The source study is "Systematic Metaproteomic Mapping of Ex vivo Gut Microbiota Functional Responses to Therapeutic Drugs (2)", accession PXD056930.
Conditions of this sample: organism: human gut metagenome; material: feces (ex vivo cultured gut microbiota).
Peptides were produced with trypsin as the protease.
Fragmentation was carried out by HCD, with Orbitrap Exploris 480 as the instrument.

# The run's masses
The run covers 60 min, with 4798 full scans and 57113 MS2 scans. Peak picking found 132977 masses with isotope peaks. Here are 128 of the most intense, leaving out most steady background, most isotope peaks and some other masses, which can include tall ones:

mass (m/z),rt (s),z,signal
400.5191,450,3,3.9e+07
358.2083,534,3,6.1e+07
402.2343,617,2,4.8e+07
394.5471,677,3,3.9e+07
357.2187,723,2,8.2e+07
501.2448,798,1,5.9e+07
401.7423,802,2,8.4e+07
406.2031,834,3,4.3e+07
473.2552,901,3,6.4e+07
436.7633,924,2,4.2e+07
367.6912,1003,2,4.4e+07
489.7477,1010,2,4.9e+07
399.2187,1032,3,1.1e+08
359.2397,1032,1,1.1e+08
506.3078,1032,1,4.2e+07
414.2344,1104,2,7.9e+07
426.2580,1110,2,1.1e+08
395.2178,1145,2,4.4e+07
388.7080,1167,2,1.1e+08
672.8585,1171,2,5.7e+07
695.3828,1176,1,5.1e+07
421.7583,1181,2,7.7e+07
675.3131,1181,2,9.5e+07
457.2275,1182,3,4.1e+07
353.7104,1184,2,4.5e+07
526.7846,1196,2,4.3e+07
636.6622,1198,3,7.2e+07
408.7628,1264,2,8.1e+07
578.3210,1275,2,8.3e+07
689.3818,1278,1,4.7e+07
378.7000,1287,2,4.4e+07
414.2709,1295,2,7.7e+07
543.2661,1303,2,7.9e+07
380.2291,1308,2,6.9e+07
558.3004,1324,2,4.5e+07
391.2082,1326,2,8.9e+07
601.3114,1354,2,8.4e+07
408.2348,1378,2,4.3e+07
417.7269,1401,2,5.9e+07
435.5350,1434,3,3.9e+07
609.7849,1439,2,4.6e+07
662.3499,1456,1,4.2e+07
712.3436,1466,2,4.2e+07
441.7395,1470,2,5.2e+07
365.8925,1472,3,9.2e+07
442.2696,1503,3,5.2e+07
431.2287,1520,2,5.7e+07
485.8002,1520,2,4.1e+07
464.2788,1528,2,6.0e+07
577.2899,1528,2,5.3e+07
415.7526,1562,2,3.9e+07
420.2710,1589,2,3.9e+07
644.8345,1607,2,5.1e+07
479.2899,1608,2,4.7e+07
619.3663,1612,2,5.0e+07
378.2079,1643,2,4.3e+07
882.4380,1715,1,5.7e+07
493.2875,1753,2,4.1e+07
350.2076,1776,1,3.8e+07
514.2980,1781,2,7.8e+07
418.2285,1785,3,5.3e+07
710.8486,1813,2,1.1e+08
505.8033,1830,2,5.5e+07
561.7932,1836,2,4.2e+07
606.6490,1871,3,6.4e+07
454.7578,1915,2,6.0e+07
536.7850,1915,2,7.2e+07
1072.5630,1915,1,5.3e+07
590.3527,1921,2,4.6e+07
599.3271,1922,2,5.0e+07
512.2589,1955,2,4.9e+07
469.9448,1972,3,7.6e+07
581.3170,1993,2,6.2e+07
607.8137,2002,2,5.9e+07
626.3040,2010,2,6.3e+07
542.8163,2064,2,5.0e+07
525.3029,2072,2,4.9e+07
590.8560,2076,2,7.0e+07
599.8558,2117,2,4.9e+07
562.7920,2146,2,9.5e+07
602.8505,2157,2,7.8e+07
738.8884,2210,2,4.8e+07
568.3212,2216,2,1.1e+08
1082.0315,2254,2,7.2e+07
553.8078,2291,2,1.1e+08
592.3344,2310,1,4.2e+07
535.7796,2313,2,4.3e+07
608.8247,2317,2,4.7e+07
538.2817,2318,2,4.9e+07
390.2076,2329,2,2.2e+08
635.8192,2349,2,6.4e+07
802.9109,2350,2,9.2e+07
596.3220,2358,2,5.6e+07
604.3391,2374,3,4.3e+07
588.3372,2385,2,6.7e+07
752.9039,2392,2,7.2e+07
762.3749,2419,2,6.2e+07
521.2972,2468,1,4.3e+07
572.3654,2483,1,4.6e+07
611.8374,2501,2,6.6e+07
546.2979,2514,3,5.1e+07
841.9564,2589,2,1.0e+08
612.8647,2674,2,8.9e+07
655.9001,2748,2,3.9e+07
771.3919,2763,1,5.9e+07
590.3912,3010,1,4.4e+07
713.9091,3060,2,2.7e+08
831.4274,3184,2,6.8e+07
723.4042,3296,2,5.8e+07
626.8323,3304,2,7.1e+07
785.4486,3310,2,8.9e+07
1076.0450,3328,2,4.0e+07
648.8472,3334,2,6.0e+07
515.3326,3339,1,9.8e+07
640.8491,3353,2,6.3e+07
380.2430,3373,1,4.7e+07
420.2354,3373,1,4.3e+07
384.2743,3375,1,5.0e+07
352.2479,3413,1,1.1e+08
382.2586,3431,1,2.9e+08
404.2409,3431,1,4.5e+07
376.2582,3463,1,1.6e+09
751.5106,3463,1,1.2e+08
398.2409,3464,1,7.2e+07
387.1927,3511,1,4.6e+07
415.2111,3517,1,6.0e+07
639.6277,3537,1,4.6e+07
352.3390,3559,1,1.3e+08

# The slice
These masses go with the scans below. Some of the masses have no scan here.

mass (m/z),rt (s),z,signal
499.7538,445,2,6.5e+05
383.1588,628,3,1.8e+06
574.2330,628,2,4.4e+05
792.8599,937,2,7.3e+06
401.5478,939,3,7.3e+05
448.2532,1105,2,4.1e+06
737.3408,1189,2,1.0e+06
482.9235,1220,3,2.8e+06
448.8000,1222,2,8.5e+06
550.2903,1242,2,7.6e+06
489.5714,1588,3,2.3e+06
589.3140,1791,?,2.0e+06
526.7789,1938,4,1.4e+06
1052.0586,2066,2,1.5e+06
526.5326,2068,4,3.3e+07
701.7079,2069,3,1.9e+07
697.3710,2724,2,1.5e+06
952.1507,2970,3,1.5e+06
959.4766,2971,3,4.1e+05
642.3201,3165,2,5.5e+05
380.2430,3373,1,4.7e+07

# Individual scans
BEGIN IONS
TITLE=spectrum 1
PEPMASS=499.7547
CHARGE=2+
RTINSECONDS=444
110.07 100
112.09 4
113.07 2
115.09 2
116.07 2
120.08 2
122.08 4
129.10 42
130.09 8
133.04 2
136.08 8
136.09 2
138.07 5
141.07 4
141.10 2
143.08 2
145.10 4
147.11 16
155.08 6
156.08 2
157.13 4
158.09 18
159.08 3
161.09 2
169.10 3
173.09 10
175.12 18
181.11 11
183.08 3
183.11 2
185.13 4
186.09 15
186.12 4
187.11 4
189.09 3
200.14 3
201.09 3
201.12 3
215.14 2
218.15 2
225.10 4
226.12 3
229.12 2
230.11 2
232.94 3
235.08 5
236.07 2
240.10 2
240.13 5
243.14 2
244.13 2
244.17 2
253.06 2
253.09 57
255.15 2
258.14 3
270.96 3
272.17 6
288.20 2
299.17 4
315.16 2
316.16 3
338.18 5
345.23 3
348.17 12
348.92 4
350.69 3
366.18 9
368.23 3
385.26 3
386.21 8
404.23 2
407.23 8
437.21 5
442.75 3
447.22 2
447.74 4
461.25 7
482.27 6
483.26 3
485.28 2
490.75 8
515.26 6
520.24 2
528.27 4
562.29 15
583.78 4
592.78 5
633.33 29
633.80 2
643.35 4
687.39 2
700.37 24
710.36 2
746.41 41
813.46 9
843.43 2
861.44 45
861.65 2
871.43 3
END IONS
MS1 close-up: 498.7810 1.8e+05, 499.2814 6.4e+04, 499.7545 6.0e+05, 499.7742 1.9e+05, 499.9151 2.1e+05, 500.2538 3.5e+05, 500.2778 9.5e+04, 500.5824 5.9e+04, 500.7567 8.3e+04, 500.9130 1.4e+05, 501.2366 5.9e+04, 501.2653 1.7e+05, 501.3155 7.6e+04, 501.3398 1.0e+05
Rank 1: HDIATGATGR [0.99]
Identified fragments: y1 = 175.12, y4 = 404.23, y5 = 461.25, y6 = 562.29, y7 = 633.33, y8 = 746.41, y9 = 861.44, b2 = 253.09, b3 = 366.18, b4 = 437.21, y1-NH3 = 158.09, y3-NH3 = 316.16, y4-H2O = 386.21, y9-H2O = 843.43, b2-H2O = 235.08, b3-H2O = 348.17, a2 = 225.10, a3 = 338.18, precursor-H2O++ = 490.75, TG-H2O internal = 141.07, AT-CO internal = 145.10, AT-H2O internal = 155.08, IA-CO internal = 157.13, TG internal = 159.08, AT internal = 173.09, IA internal = 185.13, DI-CO internal = 201.12, DI internal = 229.12, ATG internal = 230.11, immonium H = 110.07, immonium R-NH3 = 112.09

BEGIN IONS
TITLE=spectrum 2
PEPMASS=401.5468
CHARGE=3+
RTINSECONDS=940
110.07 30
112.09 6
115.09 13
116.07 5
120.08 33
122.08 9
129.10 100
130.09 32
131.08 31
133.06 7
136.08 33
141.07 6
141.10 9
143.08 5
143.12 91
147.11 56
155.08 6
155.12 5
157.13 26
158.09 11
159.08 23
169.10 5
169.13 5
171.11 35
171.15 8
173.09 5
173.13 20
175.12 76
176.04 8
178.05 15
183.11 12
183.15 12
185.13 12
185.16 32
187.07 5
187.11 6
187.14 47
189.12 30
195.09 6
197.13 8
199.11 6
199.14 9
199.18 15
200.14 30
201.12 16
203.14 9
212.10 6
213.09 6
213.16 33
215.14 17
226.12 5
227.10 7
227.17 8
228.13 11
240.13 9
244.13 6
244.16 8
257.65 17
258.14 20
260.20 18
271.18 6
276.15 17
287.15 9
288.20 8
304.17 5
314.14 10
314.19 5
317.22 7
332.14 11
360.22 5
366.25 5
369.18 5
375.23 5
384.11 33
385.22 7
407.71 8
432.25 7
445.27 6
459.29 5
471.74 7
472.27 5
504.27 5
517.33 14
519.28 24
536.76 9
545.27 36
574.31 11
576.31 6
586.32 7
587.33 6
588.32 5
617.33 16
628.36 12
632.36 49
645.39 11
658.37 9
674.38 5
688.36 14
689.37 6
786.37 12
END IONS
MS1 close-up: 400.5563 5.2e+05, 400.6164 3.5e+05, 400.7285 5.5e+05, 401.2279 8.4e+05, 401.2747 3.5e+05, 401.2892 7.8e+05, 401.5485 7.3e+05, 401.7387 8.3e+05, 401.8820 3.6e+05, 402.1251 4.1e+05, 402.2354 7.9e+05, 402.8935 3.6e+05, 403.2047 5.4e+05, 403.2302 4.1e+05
Rank 1: none found

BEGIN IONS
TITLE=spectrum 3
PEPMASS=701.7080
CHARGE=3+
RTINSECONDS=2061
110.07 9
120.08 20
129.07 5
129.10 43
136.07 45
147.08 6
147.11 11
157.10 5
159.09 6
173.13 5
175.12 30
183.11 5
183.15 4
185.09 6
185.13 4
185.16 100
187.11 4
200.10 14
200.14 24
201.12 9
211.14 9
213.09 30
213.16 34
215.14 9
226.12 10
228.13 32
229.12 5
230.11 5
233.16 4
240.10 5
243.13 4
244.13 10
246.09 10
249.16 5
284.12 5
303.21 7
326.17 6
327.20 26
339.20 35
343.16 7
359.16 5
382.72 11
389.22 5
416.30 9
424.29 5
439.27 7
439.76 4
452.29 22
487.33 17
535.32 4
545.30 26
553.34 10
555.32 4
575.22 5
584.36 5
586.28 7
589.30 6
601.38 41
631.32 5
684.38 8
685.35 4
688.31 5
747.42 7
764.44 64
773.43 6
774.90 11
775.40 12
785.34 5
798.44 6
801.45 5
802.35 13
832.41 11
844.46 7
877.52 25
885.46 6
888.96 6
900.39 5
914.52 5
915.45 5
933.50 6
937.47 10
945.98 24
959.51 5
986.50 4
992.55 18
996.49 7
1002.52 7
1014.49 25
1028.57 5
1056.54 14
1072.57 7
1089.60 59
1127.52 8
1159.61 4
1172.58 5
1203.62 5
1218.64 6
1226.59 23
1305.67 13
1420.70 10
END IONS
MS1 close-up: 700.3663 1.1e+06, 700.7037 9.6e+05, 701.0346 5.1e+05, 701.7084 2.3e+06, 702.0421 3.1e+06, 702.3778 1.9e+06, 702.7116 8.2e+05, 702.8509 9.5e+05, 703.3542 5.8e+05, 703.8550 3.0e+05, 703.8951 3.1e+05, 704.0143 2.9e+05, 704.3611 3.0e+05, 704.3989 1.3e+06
Rank 1: VINLDKDSEPDIYNAIKR [0.99]
Identified fragments: y1 = 175.12, y2 = 303.21, y3 = 416.30, y4 = 487.33, y5 = 601.38, y6 = 764.44, y6++ = 382.72, y7 = 877.52, y8 = 992.55, y9 = 1089.60, y9++ = 545.30, y10 = 1218.64, y11 = 1305.67, y12 = 1420.70, y13++ = 774.90, y14++ = 832.41, y15++ = 888.96, y16++ = 945.98, y17++ = 1002.52, b2 = 213.16, b3 = 327.20, b5 = 555.32, b7 = 798.44, b8 = 885.46, b11 = 1226.59, y3-NH3++ = 200.14, y6-NH3 = 747.42, y9-NH3 = 1072.57, y16-NH3++ = 937.47, b9-H2O = 996.49, a2 = 185.16, PD-CO internal = 185.09, AI internal = 185.13, LD-CO internal = 201.12, PD internal = 213.09, IN internal = 228.13, LD internal = 229.12, DK internal = 244.13, NLD internal = 343.16, DKD internal = 359.16, immonium Y = 136.07, y13++ isotope = 775.40

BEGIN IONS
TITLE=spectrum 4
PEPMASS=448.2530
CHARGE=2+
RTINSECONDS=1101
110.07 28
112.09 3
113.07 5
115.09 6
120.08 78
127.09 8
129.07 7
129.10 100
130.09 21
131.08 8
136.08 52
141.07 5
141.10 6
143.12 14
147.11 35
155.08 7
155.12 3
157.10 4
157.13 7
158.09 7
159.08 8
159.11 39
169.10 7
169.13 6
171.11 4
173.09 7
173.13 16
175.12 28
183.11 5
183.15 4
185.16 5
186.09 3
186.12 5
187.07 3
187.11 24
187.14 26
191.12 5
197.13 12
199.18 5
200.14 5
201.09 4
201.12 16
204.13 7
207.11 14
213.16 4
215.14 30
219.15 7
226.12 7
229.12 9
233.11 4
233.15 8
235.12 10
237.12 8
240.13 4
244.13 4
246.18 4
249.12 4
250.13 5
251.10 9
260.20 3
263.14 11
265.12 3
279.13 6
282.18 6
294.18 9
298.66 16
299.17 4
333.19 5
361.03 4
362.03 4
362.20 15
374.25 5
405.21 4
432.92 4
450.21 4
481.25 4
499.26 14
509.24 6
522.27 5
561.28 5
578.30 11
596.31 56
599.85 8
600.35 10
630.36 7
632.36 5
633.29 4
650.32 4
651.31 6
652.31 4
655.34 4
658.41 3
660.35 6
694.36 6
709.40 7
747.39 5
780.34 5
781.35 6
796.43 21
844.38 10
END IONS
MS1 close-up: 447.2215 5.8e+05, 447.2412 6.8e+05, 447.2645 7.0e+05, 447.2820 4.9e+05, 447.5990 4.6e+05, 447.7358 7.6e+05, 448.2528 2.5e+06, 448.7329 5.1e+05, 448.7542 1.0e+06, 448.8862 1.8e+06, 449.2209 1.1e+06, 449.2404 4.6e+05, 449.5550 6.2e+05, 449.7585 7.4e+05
Rank 1: VSLPHGTGK [0.99]
Identified fragments: y1 = 147.11, y2 = 204.13, y4 = 362.20, y5 = 499.26, y5++ = 250.13, y6 = 596.31, y6++ = 298.66, y7 = 709.40, y8 = 796.43, b2 = 187.11, y1-H2O = 129.10, y1-NH3 = 130.09, y2-H2O = 186.12, y4-NH3++ = 173.09, y5-H2O = 481.25, y6-H2O = 578.30, b2-H2O = 169.10, b3-H2O = 282.18, a2 = 159.11, PHGTG internal = 450.21, immonium H = 110.07

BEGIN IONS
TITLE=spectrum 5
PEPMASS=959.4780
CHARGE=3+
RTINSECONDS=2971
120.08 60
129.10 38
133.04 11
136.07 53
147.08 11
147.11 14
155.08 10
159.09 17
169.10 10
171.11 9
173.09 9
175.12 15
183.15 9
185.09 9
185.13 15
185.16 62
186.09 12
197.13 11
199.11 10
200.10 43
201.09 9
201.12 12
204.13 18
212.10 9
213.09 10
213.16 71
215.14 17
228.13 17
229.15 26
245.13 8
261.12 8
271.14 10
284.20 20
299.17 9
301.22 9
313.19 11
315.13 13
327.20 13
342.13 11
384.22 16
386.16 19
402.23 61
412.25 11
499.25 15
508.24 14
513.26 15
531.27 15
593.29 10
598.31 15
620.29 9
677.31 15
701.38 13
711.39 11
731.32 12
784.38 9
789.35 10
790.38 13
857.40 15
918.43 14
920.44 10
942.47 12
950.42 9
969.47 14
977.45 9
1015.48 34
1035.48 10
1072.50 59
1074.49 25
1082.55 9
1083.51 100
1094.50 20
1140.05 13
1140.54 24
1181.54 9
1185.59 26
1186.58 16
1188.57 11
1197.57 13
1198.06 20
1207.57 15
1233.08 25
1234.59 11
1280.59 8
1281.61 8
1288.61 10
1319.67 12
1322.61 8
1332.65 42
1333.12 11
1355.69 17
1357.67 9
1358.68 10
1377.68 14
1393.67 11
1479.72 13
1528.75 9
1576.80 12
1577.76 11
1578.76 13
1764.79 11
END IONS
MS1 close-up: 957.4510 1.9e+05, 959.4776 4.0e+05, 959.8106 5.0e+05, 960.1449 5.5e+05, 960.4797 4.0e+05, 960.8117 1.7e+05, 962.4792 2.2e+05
Rank 1: VLAQADIPDETFAQGILGPGC[Carbamidomethyl]GIEPTGK and a sodium ion in place of a proton (+21.982 Da), position not fixed by the fragments [0.90]
Identified fragments: y1 = 147.11, y2 = 204.13, y4 = 402.23, y5 = 531.27, y7 = 701.38, y9 = 918.43, y10 = 1015.48, y10++ = 508.24, y11 = 1072.50, y12 = 1185.59, y12++ = 593.29, y14 = 1355.69, y19++ = 977.45, y21++ = 1083.51, y22++ = 1140.05, y23++ = 1197.57, y24++ = 1233.08, b2 = 213.16, b3 = 284.20, b4 = 412.25, b6 = 598.31, b7 = 711.39, b10 = 1074.49, b12 = 1322.61, b13 = 1393.67, y1-H2O = 129.10, y4-H2O = 384.22, y5-H2O = 513.26, y25-NH3++ = 1288.61, a2 = 185.16, GP internal = 155.08, GI internal = 171.11, PD-CO internal = 185.09, LA internal = 185.13, QG internal = 186.09, PT internal = 199.11, AQ internal = 200.10, GPG internal = 212.10, PD internal = 213.09, AQA internal = 271.14, QGI internal = 299.17, LAQ internal = 313.19, QAD internal = 315.13, immonium F = 120.08, immonium C(cam) = 133.04

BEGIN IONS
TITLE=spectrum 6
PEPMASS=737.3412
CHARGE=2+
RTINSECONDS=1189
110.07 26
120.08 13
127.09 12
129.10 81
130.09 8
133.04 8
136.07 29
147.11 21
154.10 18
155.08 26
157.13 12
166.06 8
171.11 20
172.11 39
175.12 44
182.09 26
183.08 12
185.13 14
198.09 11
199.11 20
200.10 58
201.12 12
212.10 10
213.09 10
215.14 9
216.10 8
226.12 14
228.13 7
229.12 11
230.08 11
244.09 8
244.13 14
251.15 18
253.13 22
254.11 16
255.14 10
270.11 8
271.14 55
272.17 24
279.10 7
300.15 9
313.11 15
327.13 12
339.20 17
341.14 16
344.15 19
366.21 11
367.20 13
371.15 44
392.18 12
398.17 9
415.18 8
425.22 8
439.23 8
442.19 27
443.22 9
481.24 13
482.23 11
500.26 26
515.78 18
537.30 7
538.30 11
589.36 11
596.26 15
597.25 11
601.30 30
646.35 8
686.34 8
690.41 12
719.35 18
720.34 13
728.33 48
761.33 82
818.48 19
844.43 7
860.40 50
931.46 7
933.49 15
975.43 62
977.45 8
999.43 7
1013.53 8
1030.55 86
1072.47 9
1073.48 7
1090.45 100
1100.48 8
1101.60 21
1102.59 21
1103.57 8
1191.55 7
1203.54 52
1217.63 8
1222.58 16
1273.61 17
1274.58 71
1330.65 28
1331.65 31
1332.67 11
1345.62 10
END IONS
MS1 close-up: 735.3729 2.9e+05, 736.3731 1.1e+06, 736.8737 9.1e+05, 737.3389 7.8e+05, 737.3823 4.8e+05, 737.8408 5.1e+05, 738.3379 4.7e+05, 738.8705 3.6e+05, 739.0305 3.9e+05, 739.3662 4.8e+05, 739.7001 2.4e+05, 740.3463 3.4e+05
Rank 1: QAALDDVC[Carbamidomethyl]TGGNPR [0.99]
Identified fragments: y1 = 175.12, y2 = 272.17, y5 = 500.26, y6 = 601.30, y7 = 761.33, y8 = 860.40, y9 = 975.43, y10 = 1090.45, y11 = 1203.54, y12 = 1274.58, y13 = 1345.62, b2 = 200.10, b3 = 271.14, y2-NH3 = 255.14, b2-H2O = 182.09, b2-NH3 = 183.08, b3-H2O = 253.13, b3-NH3 = 254.11, b4-H2O = 366.21, b4-NH3 = 367.20, b5-H2O = 481.24, b5-NH3 = 482.23, b6-H2O = 596.26, b6-NH3 = 597.25, a2 = 172.11, precursor-H2O++ = 728.33, AL-CO internal = 157.13, AL internal = 185.13, TGG-H2O internal = 198.09, LD-CO internal = 201.12, NP internal = 212.10, TGG internal = 216.10, LD internal = 229.12, ALD internal = 300.15, LDD internal = 344.15, ALDD internal = 415.18, immonium C(cam) = 133.04

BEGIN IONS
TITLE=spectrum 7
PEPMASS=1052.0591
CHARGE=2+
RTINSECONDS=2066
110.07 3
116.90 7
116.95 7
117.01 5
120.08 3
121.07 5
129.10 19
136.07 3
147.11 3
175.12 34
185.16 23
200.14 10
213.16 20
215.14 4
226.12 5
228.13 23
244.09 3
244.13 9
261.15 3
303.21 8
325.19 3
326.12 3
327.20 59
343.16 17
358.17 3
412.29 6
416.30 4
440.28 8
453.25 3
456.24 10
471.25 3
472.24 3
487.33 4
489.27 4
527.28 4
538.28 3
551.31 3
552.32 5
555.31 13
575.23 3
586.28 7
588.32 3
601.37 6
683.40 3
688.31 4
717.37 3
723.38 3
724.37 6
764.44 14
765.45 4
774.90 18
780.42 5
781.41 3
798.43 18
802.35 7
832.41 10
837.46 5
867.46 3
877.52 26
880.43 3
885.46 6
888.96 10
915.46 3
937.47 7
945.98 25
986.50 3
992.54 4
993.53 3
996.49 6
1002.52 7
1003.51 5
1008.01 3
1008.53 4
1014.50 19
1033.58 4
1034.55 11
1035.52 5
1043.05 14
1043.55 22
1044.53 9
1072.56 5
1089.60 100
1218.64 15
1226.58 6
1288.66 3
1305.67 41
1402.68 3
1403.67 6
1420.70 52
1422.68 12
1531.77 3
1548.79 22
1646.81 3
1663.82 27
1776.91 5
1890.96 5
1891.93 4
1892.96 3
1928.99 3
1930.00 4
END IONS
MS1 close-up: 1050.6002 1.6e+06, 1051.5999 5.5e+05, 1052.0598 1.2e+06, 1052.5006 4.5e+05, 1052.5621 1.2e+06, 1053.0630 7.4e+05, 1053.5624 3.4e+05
Same neutral mass as scan 3, in a different charge state and at about the same time. Shared peaks include scan 3's y10, y11, y12, y13++, y14++, y15++, y16++ and y17++.
Rank 1: VINLDKDSEPDIYNAIKR [0.99]
Identified fragments: y1 = 175.12, y2 = 303.21, y3 = 416.30, y4 = 487.33, y5 = 601.37, y6 = 764.44, y7 = 877.52, y8 = 992.54, y9 = 1089.60, y10 = 1218.64, y11 = 1305.67, y12 = 1420.70, y13 = 1548.79, y13++ = 774.90, y14 = 1663.82, y14++ = 832.41, y15 = 1776.91, y15++ = 888.96, y16 = 1890.96, y16++ = 945.98, y17++ = 1002.52, b2 = 213.16, b3 = 327.20, b4 = 440.28, b5 = 555.31, b6 = 683.40, b7 = 798.43, b8 = 885.46, b9 = 1014.50, b11 = 1226.58, b17 = 1928.99, y9-NH3 = 1072.56, y12-H2O = 1402.68, y12-NH3 = 1403.67, y13-NH3 = 1531.77, y15-NH3++ = 880.43, y16-NH3++ = 937.47, b5-NH3 = 538.28, b7-H2O = 780.42, b8-H2O = 867.46, b9-H2O = 996.49, a2 = 185.16, a4 = 412.29, precursor-H2O++ = 1043.05, precursor-NH3++ = 1043.55, IN-CO internal = 200.14, IN internal = 228.13, DK internal = 244.13, NLD internal = 343.16, INLD internal = 456.24, NLDK internal = 471.25, immonium Y = 136.07, b17 isotope = 1930.00

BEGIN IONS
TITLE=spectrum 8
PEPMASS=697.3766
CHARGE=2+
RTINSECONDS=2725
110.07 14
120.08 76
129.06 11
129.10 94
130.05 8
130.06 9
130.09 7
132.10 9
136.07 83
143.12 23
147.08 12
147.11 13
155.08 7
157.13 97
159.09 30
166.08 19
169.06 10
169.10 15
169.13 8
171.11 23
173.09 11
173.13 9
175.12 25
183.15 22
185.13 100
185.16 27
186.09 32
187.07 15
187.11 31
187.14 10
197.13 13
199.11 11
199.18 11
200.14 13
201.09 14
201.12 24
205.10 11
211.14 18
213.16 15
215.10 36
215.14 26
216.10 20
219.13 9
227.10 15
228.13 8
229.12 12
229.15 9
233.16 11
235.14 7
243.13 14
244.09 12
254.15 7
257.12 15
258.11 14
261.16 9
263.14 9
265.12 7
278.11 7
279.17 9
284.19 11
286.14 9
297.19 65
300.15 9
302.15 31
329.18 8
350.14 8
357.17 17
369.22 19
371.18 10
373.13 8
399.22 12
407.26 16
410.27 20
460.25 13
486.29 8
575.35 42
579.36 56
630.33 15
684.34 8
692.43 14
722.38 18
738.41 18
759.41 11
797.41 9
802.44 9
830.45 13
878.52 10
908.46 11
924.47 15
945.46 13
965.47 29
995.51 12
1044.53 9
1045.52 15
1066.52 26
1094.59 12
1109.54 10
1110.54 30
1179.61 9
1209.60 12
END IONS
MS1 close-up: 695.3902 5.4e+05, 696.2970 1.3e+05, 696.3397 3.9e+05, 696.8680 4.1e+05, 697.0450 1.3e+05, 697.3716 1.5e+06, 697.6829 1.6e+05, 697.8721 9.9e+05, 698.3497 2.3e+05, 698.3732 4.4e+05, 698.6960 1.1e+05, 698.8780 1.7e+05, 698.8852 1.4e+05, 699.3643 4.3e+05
Rank 1: ALVDAGEYPAKLF [0.99]
Identified fragments: y1 = 166.08, y2 = 279.17, y3 = 407.26, y5 = 575.35, y6 = 738.41, y8 = 924.47, y9 = 995.51, y10 = 1110.54, y11 = 1209.60, b2 = 185.13, b3 = 284.19, b4 = 399.22, y2-H2O = 261.16, a2 = 157.13, DAG internal = 244.09, AGE internal = 258.11, VDA internal = 286.14, PAK internal = 297.19, PAKL internal = 410.27, YPAK internal = 460.25, immonium F = 120.08, immonium Y = 136.07

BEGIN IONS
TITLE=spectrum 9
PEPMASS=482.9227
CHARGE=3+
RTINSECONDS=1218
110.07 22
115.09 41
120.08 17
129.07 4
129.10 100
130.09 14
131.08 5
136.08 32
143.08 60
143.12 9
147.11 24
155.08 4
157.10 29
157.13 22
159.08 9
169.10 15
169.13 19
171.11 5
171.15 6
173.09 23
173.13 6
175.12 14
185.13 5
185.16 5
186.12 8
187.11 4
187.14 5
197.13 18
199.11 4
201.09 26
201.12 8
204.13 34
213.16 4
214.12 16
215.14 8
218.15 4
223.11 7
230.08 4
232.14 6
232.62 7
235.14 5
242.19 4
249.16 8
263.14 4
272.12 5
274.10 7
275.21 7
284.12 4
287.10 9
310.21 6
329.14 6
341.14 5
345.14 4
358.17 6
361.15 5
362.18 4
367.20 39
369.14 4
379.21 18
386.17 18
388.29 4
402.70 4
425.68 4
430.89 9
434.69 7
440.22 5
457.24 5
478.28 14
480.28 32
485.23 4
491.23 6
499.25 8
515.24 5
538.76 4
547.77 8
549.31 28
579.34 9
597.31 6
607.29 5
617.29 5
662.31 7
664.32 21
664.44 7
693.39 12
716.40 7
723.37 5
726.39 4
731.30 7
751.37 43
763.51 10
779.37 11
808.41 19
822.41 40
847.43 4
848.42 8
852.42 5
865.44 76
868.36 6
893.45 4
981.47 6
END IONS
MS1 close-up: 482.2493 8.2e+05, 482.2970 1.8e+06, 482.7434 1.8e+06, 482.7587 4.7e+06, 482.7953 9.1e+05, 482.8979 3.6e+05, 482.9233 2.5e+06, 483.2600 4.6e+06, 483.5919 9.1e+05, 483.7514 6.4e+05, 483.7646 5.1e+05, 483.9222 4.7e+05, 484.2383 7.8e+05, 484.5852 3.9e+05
Rank 1: GVPVILHTDHC[Carbamidomethyl]AK [0.98]
Identified fragments: y1 = 147.11, y2 = 218.15, y4 = 515.24, y6 = 731.30, y7 = 868.36, y7++ = 434.69, y8 = 981.47, y8++ = 491.23, y9++ = 547.77, y10++ = 597.31, y11+++ = 430.89, b2 = 157.10, y1-NH3 = 130.09, y2-NH3 = 201.12, y3-NH3 = 361.15, y7-H2O++ = 425.68, y9-H2O++ = 538.76, a2 = 129.10, PVI internal = 310.21, immonium H = 110.07

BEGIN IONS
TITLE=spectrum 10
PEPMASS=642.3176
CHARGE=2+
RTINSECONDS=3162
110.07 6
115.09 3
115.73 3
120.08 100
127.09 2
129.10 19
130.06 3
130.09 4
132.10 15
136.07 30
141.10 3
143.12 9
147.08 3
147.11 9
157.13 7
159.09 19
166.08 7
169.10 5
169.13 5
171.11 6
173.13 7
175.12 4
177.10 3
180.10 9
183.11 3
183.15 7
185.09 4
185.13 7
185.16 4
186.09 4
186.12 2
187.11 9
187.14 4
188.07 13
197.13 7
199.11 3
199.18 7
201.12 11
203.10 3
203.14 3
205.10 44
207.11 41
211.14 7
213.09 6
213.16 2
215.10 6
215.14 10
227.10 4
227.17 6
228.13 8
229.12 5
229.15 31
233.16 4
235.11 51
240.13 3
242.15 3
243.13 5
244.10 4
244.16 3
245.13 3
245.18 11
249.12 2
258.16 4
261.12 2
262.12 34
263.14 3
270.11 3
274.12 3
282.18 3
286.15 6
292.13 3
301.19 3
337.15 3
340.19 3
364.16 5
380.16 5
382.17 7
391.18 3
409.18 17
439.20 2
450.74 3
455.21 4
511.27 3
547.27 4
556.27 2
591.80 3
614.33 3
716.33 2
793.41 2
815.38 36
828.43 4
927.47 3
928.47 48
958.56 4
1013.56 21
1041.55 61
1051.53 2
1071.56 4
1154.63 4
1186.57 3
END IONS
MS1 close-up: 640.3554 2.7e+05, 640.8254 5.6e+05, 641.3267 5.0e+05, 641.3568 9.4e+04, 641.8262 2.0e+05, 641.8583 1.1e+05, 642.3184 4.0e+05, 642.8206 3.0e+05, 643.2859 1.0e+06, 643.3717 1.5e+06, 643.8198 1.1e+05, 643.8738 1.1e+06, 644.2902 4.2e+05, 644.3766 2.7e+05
Rank 1: PDGWEGLDIGPK [0.55]
Identified fragments: y1 = 147.11, y2 = 244.16, y3 = 301.19, y8 = 828.43, y11 = 1186.57, b2 = 213.09, b3 = 270.11, y1-H2O = 129.10, y1-NH3 = 130.09, a2 = 185.09, immonium W = 159.09

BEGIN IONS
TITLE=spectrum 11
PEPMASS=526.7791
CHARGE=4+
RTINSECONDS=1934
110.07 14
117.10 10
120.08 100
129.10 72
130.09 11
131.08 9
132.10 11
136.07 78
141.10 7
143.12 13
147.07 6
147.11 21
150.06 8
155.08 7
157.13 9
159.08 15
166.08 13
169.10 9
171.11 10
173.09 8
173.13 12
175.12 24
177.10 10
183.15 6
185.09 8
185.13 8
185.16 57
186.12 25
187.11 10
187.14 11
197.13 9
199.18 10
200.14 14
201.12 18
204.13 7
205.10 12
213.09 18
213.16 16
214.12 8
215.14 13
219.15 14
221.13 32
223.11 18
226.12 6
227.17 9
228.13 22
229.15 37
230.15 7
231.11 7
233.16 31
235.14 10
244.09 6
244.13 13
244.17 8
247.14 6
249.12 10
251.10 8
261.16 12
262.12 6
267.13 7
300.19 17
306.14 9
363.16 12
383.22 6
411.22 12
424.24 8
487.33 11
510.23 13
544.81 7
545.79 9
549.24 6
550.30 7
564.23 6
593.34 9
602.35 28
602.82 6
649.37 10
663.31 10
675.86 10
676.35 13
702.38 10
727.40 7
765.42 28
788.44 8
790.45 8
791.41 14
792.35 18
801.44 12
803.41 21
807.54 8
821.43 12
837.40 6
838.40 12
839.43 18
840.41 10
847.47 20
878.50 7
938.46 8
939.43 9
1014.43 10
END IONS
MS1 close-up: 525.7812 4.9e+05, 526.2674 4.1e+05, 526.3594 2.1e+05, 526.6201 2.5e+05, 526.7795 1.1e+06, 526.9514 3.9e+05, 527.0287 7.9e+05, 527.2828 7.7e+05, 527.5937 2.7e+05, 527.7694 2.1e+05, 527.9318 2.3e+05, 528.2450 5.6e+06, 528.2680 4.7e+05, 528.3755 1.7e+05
Compared with scan 7, the neutral mass is about 0.98 Da heavier. Shared peaks include that scan's b2, y1 and y4. Moved by the same mass: scan 7's y5 to 602.35, y6 to 765.42, y7 to 878.50.
Rank 1: VINLDKDSEPDIYN[Deamidated]AIKR [0.85]
Identified fragments: y1 = 175.12, y4 = 487.33, y4++ = 244.17, y5 = 602.35, y6 = 765.42, y6++ = 383.22, y7 = 878.50, y9++ = 545.79, b2 = 213.16, y3-NH3++ = 200.14, a2 = 185.16, immonium Y = 136.07

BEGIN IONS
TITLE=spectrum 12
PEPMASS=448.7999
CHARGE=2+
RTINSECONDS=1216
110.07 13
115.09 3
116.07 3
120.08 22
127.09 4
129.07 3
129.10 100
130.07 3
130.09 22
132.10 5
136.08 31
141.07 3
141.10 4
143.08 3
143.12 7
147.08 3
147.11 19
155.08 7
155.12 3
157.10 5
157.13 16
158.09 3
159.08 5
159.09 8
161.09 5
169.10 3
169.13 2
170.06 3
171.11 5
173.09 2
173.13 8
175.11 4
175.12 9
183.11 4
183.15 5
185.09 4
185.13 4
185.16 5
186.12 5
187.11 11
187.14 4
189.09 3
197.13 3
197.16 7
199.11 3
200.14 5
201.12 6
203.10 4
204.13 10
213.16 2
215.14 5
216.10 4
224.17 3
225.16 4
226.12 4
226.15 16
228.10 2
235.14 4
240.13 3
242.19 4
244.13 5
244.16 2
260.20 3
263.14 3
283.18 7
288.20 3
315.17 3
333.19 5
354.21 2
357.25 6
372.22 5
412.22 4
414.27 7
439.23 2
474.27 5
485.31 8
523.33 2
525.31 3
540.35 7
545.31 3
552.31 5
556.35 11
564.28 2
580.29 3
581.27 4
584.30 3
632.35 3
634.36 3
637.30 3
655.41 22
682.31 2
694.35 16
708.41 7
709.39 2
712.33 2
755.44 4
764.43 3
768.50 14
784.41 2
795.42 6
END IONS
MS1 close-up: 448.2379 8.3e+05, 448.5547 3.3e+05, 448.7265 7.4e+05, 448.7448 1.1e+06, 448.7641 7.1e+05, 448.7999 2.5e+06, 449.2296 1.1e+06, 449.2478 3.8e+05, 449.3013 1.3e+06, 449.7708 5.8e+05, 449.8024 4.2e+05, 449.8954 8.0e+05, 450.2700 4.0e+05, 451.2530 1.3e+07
Rank 1: KLVAAGPKL [0.90]
Identified fragments: y1 = 132.10, y2 = 260.20, y3 = 357.25, y4 = 414.27, y5 = 485.31, y6 = 556.35, y7 = 655.41, y8 = 768.50, b2 = 242.19, b6 = 540.35, b2-H2O = 224.17, b2-NH3 = 225.16, b6-NH3 = 523.33

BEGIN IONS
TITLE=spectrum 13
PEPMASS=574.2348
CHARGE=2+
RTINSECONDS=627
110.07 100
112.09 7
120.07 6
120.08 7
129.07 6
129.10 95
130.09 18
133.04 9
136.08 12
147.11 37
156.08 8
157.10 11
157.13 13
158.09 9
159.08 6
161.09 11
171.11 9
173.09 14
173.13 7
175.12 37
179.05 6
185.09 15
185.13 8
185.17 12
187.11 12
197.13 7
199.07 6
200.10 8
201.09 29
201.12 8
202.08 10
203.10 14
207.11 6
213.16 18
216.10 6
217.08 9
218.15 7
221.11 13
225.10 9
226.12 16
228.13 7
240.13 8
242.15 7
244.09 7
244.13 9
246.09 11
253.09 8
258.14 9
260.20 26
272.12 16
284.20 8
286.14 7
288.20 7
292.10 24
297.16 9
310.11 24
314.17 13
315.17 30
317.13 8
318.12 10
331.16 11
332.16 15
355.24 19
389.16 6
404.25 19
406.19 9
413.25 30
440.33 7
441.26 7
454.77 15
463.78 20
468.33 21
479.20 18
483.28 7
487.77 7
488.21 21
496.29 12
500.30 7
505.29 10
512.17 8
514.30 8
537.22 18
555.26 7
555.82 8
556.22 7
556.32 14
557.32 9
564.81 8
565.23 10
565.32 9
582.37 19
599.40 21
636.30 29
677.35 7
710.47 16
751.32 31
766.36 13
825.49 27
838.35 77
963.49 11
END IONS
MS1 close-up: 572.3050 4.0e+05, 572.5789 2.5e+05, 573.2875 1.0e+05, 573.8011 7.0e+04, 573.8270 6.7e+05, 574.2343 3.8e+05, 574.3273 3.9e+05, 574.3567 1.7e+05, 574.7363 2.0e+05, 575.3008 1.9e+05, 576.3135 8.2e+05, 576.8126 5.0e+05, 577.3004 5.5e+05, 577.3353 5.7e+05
Rank 1: GDHSDVMAC[Carbamidomethyl]R [0.99]
Identified fragments: y1 = 175.12, y3 = 406.19, y4 = 537.22, y5 = 636.30, y6 = 751.32, y7 = 838.35, y8++ = 488.21, b3 = 310.11, b5 = 512.17, y1-NH3 = 158.09, y2-NH3 = 318.12, y3-NH3 = 389.16, y8-H2O++ = 479.20, b3-H2O = 292.10, precursor-H2O++ = 565.23, immonium H = 110.07, immonium R-NH3 = 112.09, immonium C(cam) = 133.04

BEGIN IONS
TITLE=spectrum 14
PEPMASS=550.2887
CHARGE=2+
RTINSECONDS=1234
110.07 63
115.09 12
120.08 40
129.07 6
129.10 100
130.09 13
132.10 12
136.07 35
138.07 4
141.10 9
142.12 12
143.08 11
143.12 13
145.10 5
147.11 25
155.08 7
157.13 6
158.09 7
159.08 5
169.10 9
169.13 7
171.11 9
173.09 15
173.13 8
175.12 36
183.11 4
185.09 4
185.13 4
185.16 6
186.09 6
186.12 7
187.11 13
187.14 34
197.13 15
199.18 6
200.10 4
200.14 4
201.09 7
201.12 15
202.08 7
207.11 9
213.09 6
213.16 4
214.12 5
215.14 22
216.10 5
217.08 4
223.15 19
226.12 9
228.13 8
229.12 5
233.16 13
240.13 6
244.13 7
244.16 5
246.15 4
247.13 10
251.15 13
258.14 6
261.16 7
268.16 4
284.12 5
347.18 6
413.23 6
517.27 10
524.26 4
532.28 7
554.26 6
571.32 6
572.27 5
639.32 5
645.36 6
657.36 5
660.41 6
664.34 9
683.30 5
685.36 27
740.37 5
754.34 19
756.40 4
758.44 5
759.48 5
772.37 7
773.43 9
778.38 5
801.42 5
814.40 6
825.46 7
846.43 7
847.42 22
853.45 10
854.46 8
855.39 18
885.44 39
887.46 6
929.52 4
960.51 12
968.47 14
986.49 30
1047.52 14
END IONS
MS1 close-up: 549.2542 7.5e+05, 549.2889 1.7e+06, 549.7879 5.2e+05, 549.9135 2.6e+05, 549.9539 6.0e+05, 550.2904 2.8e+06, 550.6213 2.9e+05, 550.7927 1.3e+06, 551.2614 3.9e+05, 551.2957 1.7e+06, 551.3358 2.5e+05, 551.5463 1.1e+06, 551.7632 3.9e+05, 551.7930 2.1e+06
Rank 1: ITAERNPADL [0.99]
Identified fragments: y1 = 132.10, y2 = 247.13, y7 = 814.40, y8 = 885.44, y9 = 986.49, b2 = 215.14, b5 = 571.32, b6 = 685.36, b8 = 853.45, b9 = 968.47, y2-H2O = 229.12, b2-H2O = 197.13, b3-H2O = 268.16, a2 = 187.14, a6 = 657.36, a8 = 825.46, PAD internal = 284.12

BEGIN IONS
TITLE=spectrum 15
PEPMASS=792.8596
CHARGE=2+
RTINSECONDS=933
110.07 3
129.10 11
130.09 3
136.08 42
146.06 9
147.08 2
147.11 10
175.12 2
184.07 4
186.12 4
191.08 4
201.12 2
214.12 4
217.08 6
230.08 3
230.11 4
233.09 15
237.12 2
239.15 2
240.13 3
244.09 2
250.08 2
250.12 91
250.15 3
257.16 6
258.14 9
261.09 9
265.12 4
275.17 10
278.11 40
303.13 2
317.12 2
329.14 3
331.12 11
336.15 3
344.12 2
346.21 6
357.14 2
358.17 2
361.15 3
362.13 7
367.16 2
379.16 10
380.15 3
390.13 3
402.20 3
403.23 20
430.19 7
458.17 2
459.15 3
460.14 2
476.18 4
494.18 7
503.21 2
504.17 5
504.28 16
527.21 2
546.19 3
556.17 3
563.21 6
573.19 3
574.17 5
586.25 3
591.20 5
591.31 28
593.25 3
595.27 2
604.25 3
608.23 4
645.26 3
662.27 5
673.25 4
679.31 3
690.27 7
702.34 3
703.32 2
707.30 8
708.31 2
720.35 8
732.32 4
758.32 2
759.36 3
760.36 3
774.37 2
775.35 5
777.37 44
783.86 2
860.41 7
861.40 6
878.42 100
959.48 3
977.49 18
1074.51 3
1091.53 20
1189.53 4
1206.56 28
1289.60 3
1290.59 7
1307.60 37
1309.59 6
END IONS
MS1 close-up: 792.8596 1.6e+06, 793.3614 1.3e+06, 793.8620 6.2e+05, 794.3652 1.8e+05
Rank 1: NYTDNVTGESTGAQK [0.99]
Identified fragments: y1 = 147.11, y2 = 275.17, y3 = 346.21, y4 = 403.23, y5 = 504.28, y6 = 591.31, y7 = 720.35, y8 = 777.37, y9 = 878.42, y10 = 977.49, y11 = 1091.53, y12 = 1206.56, y13 = 1307.60, b2 = 278.11, b3 = 379.16, b4 = 494.18, b5 = 608.23, b6 = 707.30, y1-H2O = 129.10, y1-NH3 = 130.09, y2-H2O = 257.16, y2-NH3 = 258.14, y7-H2O = 702.34, y7-NH3 = 703.32, y8-H2O = 759.36, y9-H2O = 860.41, y9-NH3 = 861.40, y10-H2O = 959.48, y11-NH3 = 1074.51, y12-NH3 = 1189.53, y12-NH3++ = 595.27, y13-H2O = 1289.60, b2-NH3 = 261.09, b3-H2O = 361.15, b3-NH3 = 362.13, b4-H2O = 476.18, b5-NH3 = 591.20, b6-NH3 = 690.27, a2 = 250.12, precursor-H2O++ = 783.86, NV-CO internal = 186.12, VT internal = 201.12, NV internal = 214.12, TD internal = 217.08, DN internal = 230.08, TGA internal = 230.11, YT-CO internal = 237.12, YT internal = 265.12, DNV internal = 329.14, TDN internal = 331.12, TGAQ internal = 358.17, TDNV internal = 430.19, immonium Y = 136.08

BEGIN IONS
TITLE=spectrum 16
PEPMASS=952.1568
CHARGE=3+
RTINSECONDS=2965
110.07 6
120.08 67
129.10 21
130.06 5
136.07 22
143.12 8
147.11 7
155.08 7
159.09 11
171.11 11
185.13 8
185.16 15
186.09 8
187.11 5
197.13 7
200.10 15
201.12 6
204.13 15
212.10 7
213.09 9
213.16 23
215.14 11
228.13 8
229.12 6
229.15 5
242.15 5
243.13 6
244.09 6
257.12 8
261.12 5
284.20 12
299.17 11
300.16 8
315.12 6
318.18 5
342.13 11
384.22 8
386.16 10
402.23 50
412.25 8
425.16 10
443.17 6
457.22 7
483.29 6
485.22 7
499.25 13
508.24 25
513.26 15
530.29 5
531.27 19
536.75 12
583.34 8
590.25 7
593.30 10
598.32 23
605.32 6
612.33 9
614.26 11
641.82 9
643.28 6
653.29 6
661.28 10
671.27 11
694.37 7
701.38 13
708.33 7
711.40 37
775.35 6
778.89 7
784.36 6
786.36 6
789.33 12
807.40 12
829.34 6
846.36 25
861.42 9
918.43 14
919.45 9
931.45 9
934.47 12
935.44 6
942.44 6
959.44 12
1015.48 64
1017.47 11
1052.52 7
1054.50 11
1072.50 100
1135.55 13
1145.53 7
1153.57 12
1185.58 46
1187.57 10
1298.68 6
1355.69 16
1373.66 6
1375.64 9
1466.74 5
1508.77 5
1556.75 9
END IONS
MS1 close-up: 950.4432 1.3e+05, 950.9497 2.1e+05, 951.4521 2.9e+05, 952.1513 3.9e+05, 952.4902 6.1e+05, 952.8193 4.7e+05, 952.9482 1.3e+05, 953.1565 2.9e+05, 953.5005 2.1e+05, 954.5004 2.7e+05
Against scan 5, this peptide measures about 21.96 Da lighter. Shared peaks include scan 5's y7, y9, y10, y10++, y11, y12, y12++ and y14. Shifted by that mass: that scan's b10 to 1052.52.
Rank 1: VLAQADIPDETFAQGILGPGC[Carbamidomethyl]GIEPTGK [0.90]
Identified fragments: y1 = 147.11, y2 = 204.13, y4 = 402.23, y5 = 531.27, y7 = 701.38, y8 = 861.42, y9 = 918.43, y10 = 1015.48, y10++ = 508.24, y11 = 1072.50, y11++ = 536.75, y12 = 1185.58, y12++ = 593.30, y13 = 1298.68, y14 = 1355.69, b2 = 213.16, b3 = 284.20, b4 = 412.25, b5 = 483.29, b6 = 598.32, b7 = 711.40, b10 = 1052.52, b11 = 1153.57, b15 = 1556.75, y1-H2O = 129.10, y2-NH3 = 187.11, y4-H2O = 384.22, y5-H2O = 513.26, y10-H2O++ = 499.25, y11-H2O = 1054.50, b7-NH3 = 694.37, b11-H2O = 1135.55, a2 = 185.16, GI-CO internal = 143.12, GP internal = 155.08, GI internal = 171.11, LA internal = 185.13, QG internal = 186.09, AQ internal = 200.10, DI-CO internal = 201.12, GPG internal = 212.10, PD internal = 213.09, IE-CO internal = 215.14, DI internal = 229.12, IE internal = 243.13, AQG internal = 257.12, QGI internal = 299.17, PDE internal = 342.13, AQAD internal = 386.16, PDET internal = 443.17, PGC[Carbamidomethyl]GI internal = 485.22, PDETF internal = 590.25, PGC[Carbamidomethyl]GIE internal = 614.26, PDETFA internal = 661.28, immonium F = 120.08

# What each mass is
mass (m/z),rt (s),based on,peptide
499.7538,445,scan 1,HDIATGATGR
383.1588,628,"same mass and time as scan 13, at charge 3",GDHSDVMAC[Carbamidomethyl]R
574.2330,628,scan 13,GDHSDVMAC[Carbamidomethyl]R
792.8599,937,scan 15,NYTDNVTGESTGAQK
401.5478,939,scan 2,unassigned
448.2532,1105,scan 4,VSLPHGTGK
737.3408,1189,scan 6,QAALDDVC[Carbamidomethyl]TGGNPR
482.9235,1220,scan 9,GVPVILHTDHC[Carbamidomethyl]AK
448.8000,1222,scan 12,KLVAAGPKL
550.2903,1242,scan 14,ITAERNPADL
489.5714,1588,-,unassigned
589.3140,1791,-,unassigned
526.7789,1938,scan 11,VINLDKDSEPDIYN[Deamidated]AIKR
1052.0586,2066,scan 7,VINLDKDSEPDIYNAIKR
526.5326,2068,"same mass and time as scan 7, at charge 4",VINLDKDSEPDIYNAIKR
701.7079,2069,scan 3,VINLDKDSEPDIYNAIKR
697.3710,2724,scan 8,ALVDAGEYPAKLF
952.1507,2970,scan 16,VLAQADIPDETFAQGILGPGC[Carbamidomethyl]GIEPTGK
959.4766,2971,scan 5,VLAQADIPDETFAQGILGPGC[Carbamidomethyl]GIEPTGK with a sodium ion in place of a proton (+21.982 Da); the site is not settled
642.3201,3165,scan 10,PDGWEGLDIGPK (uncertain)
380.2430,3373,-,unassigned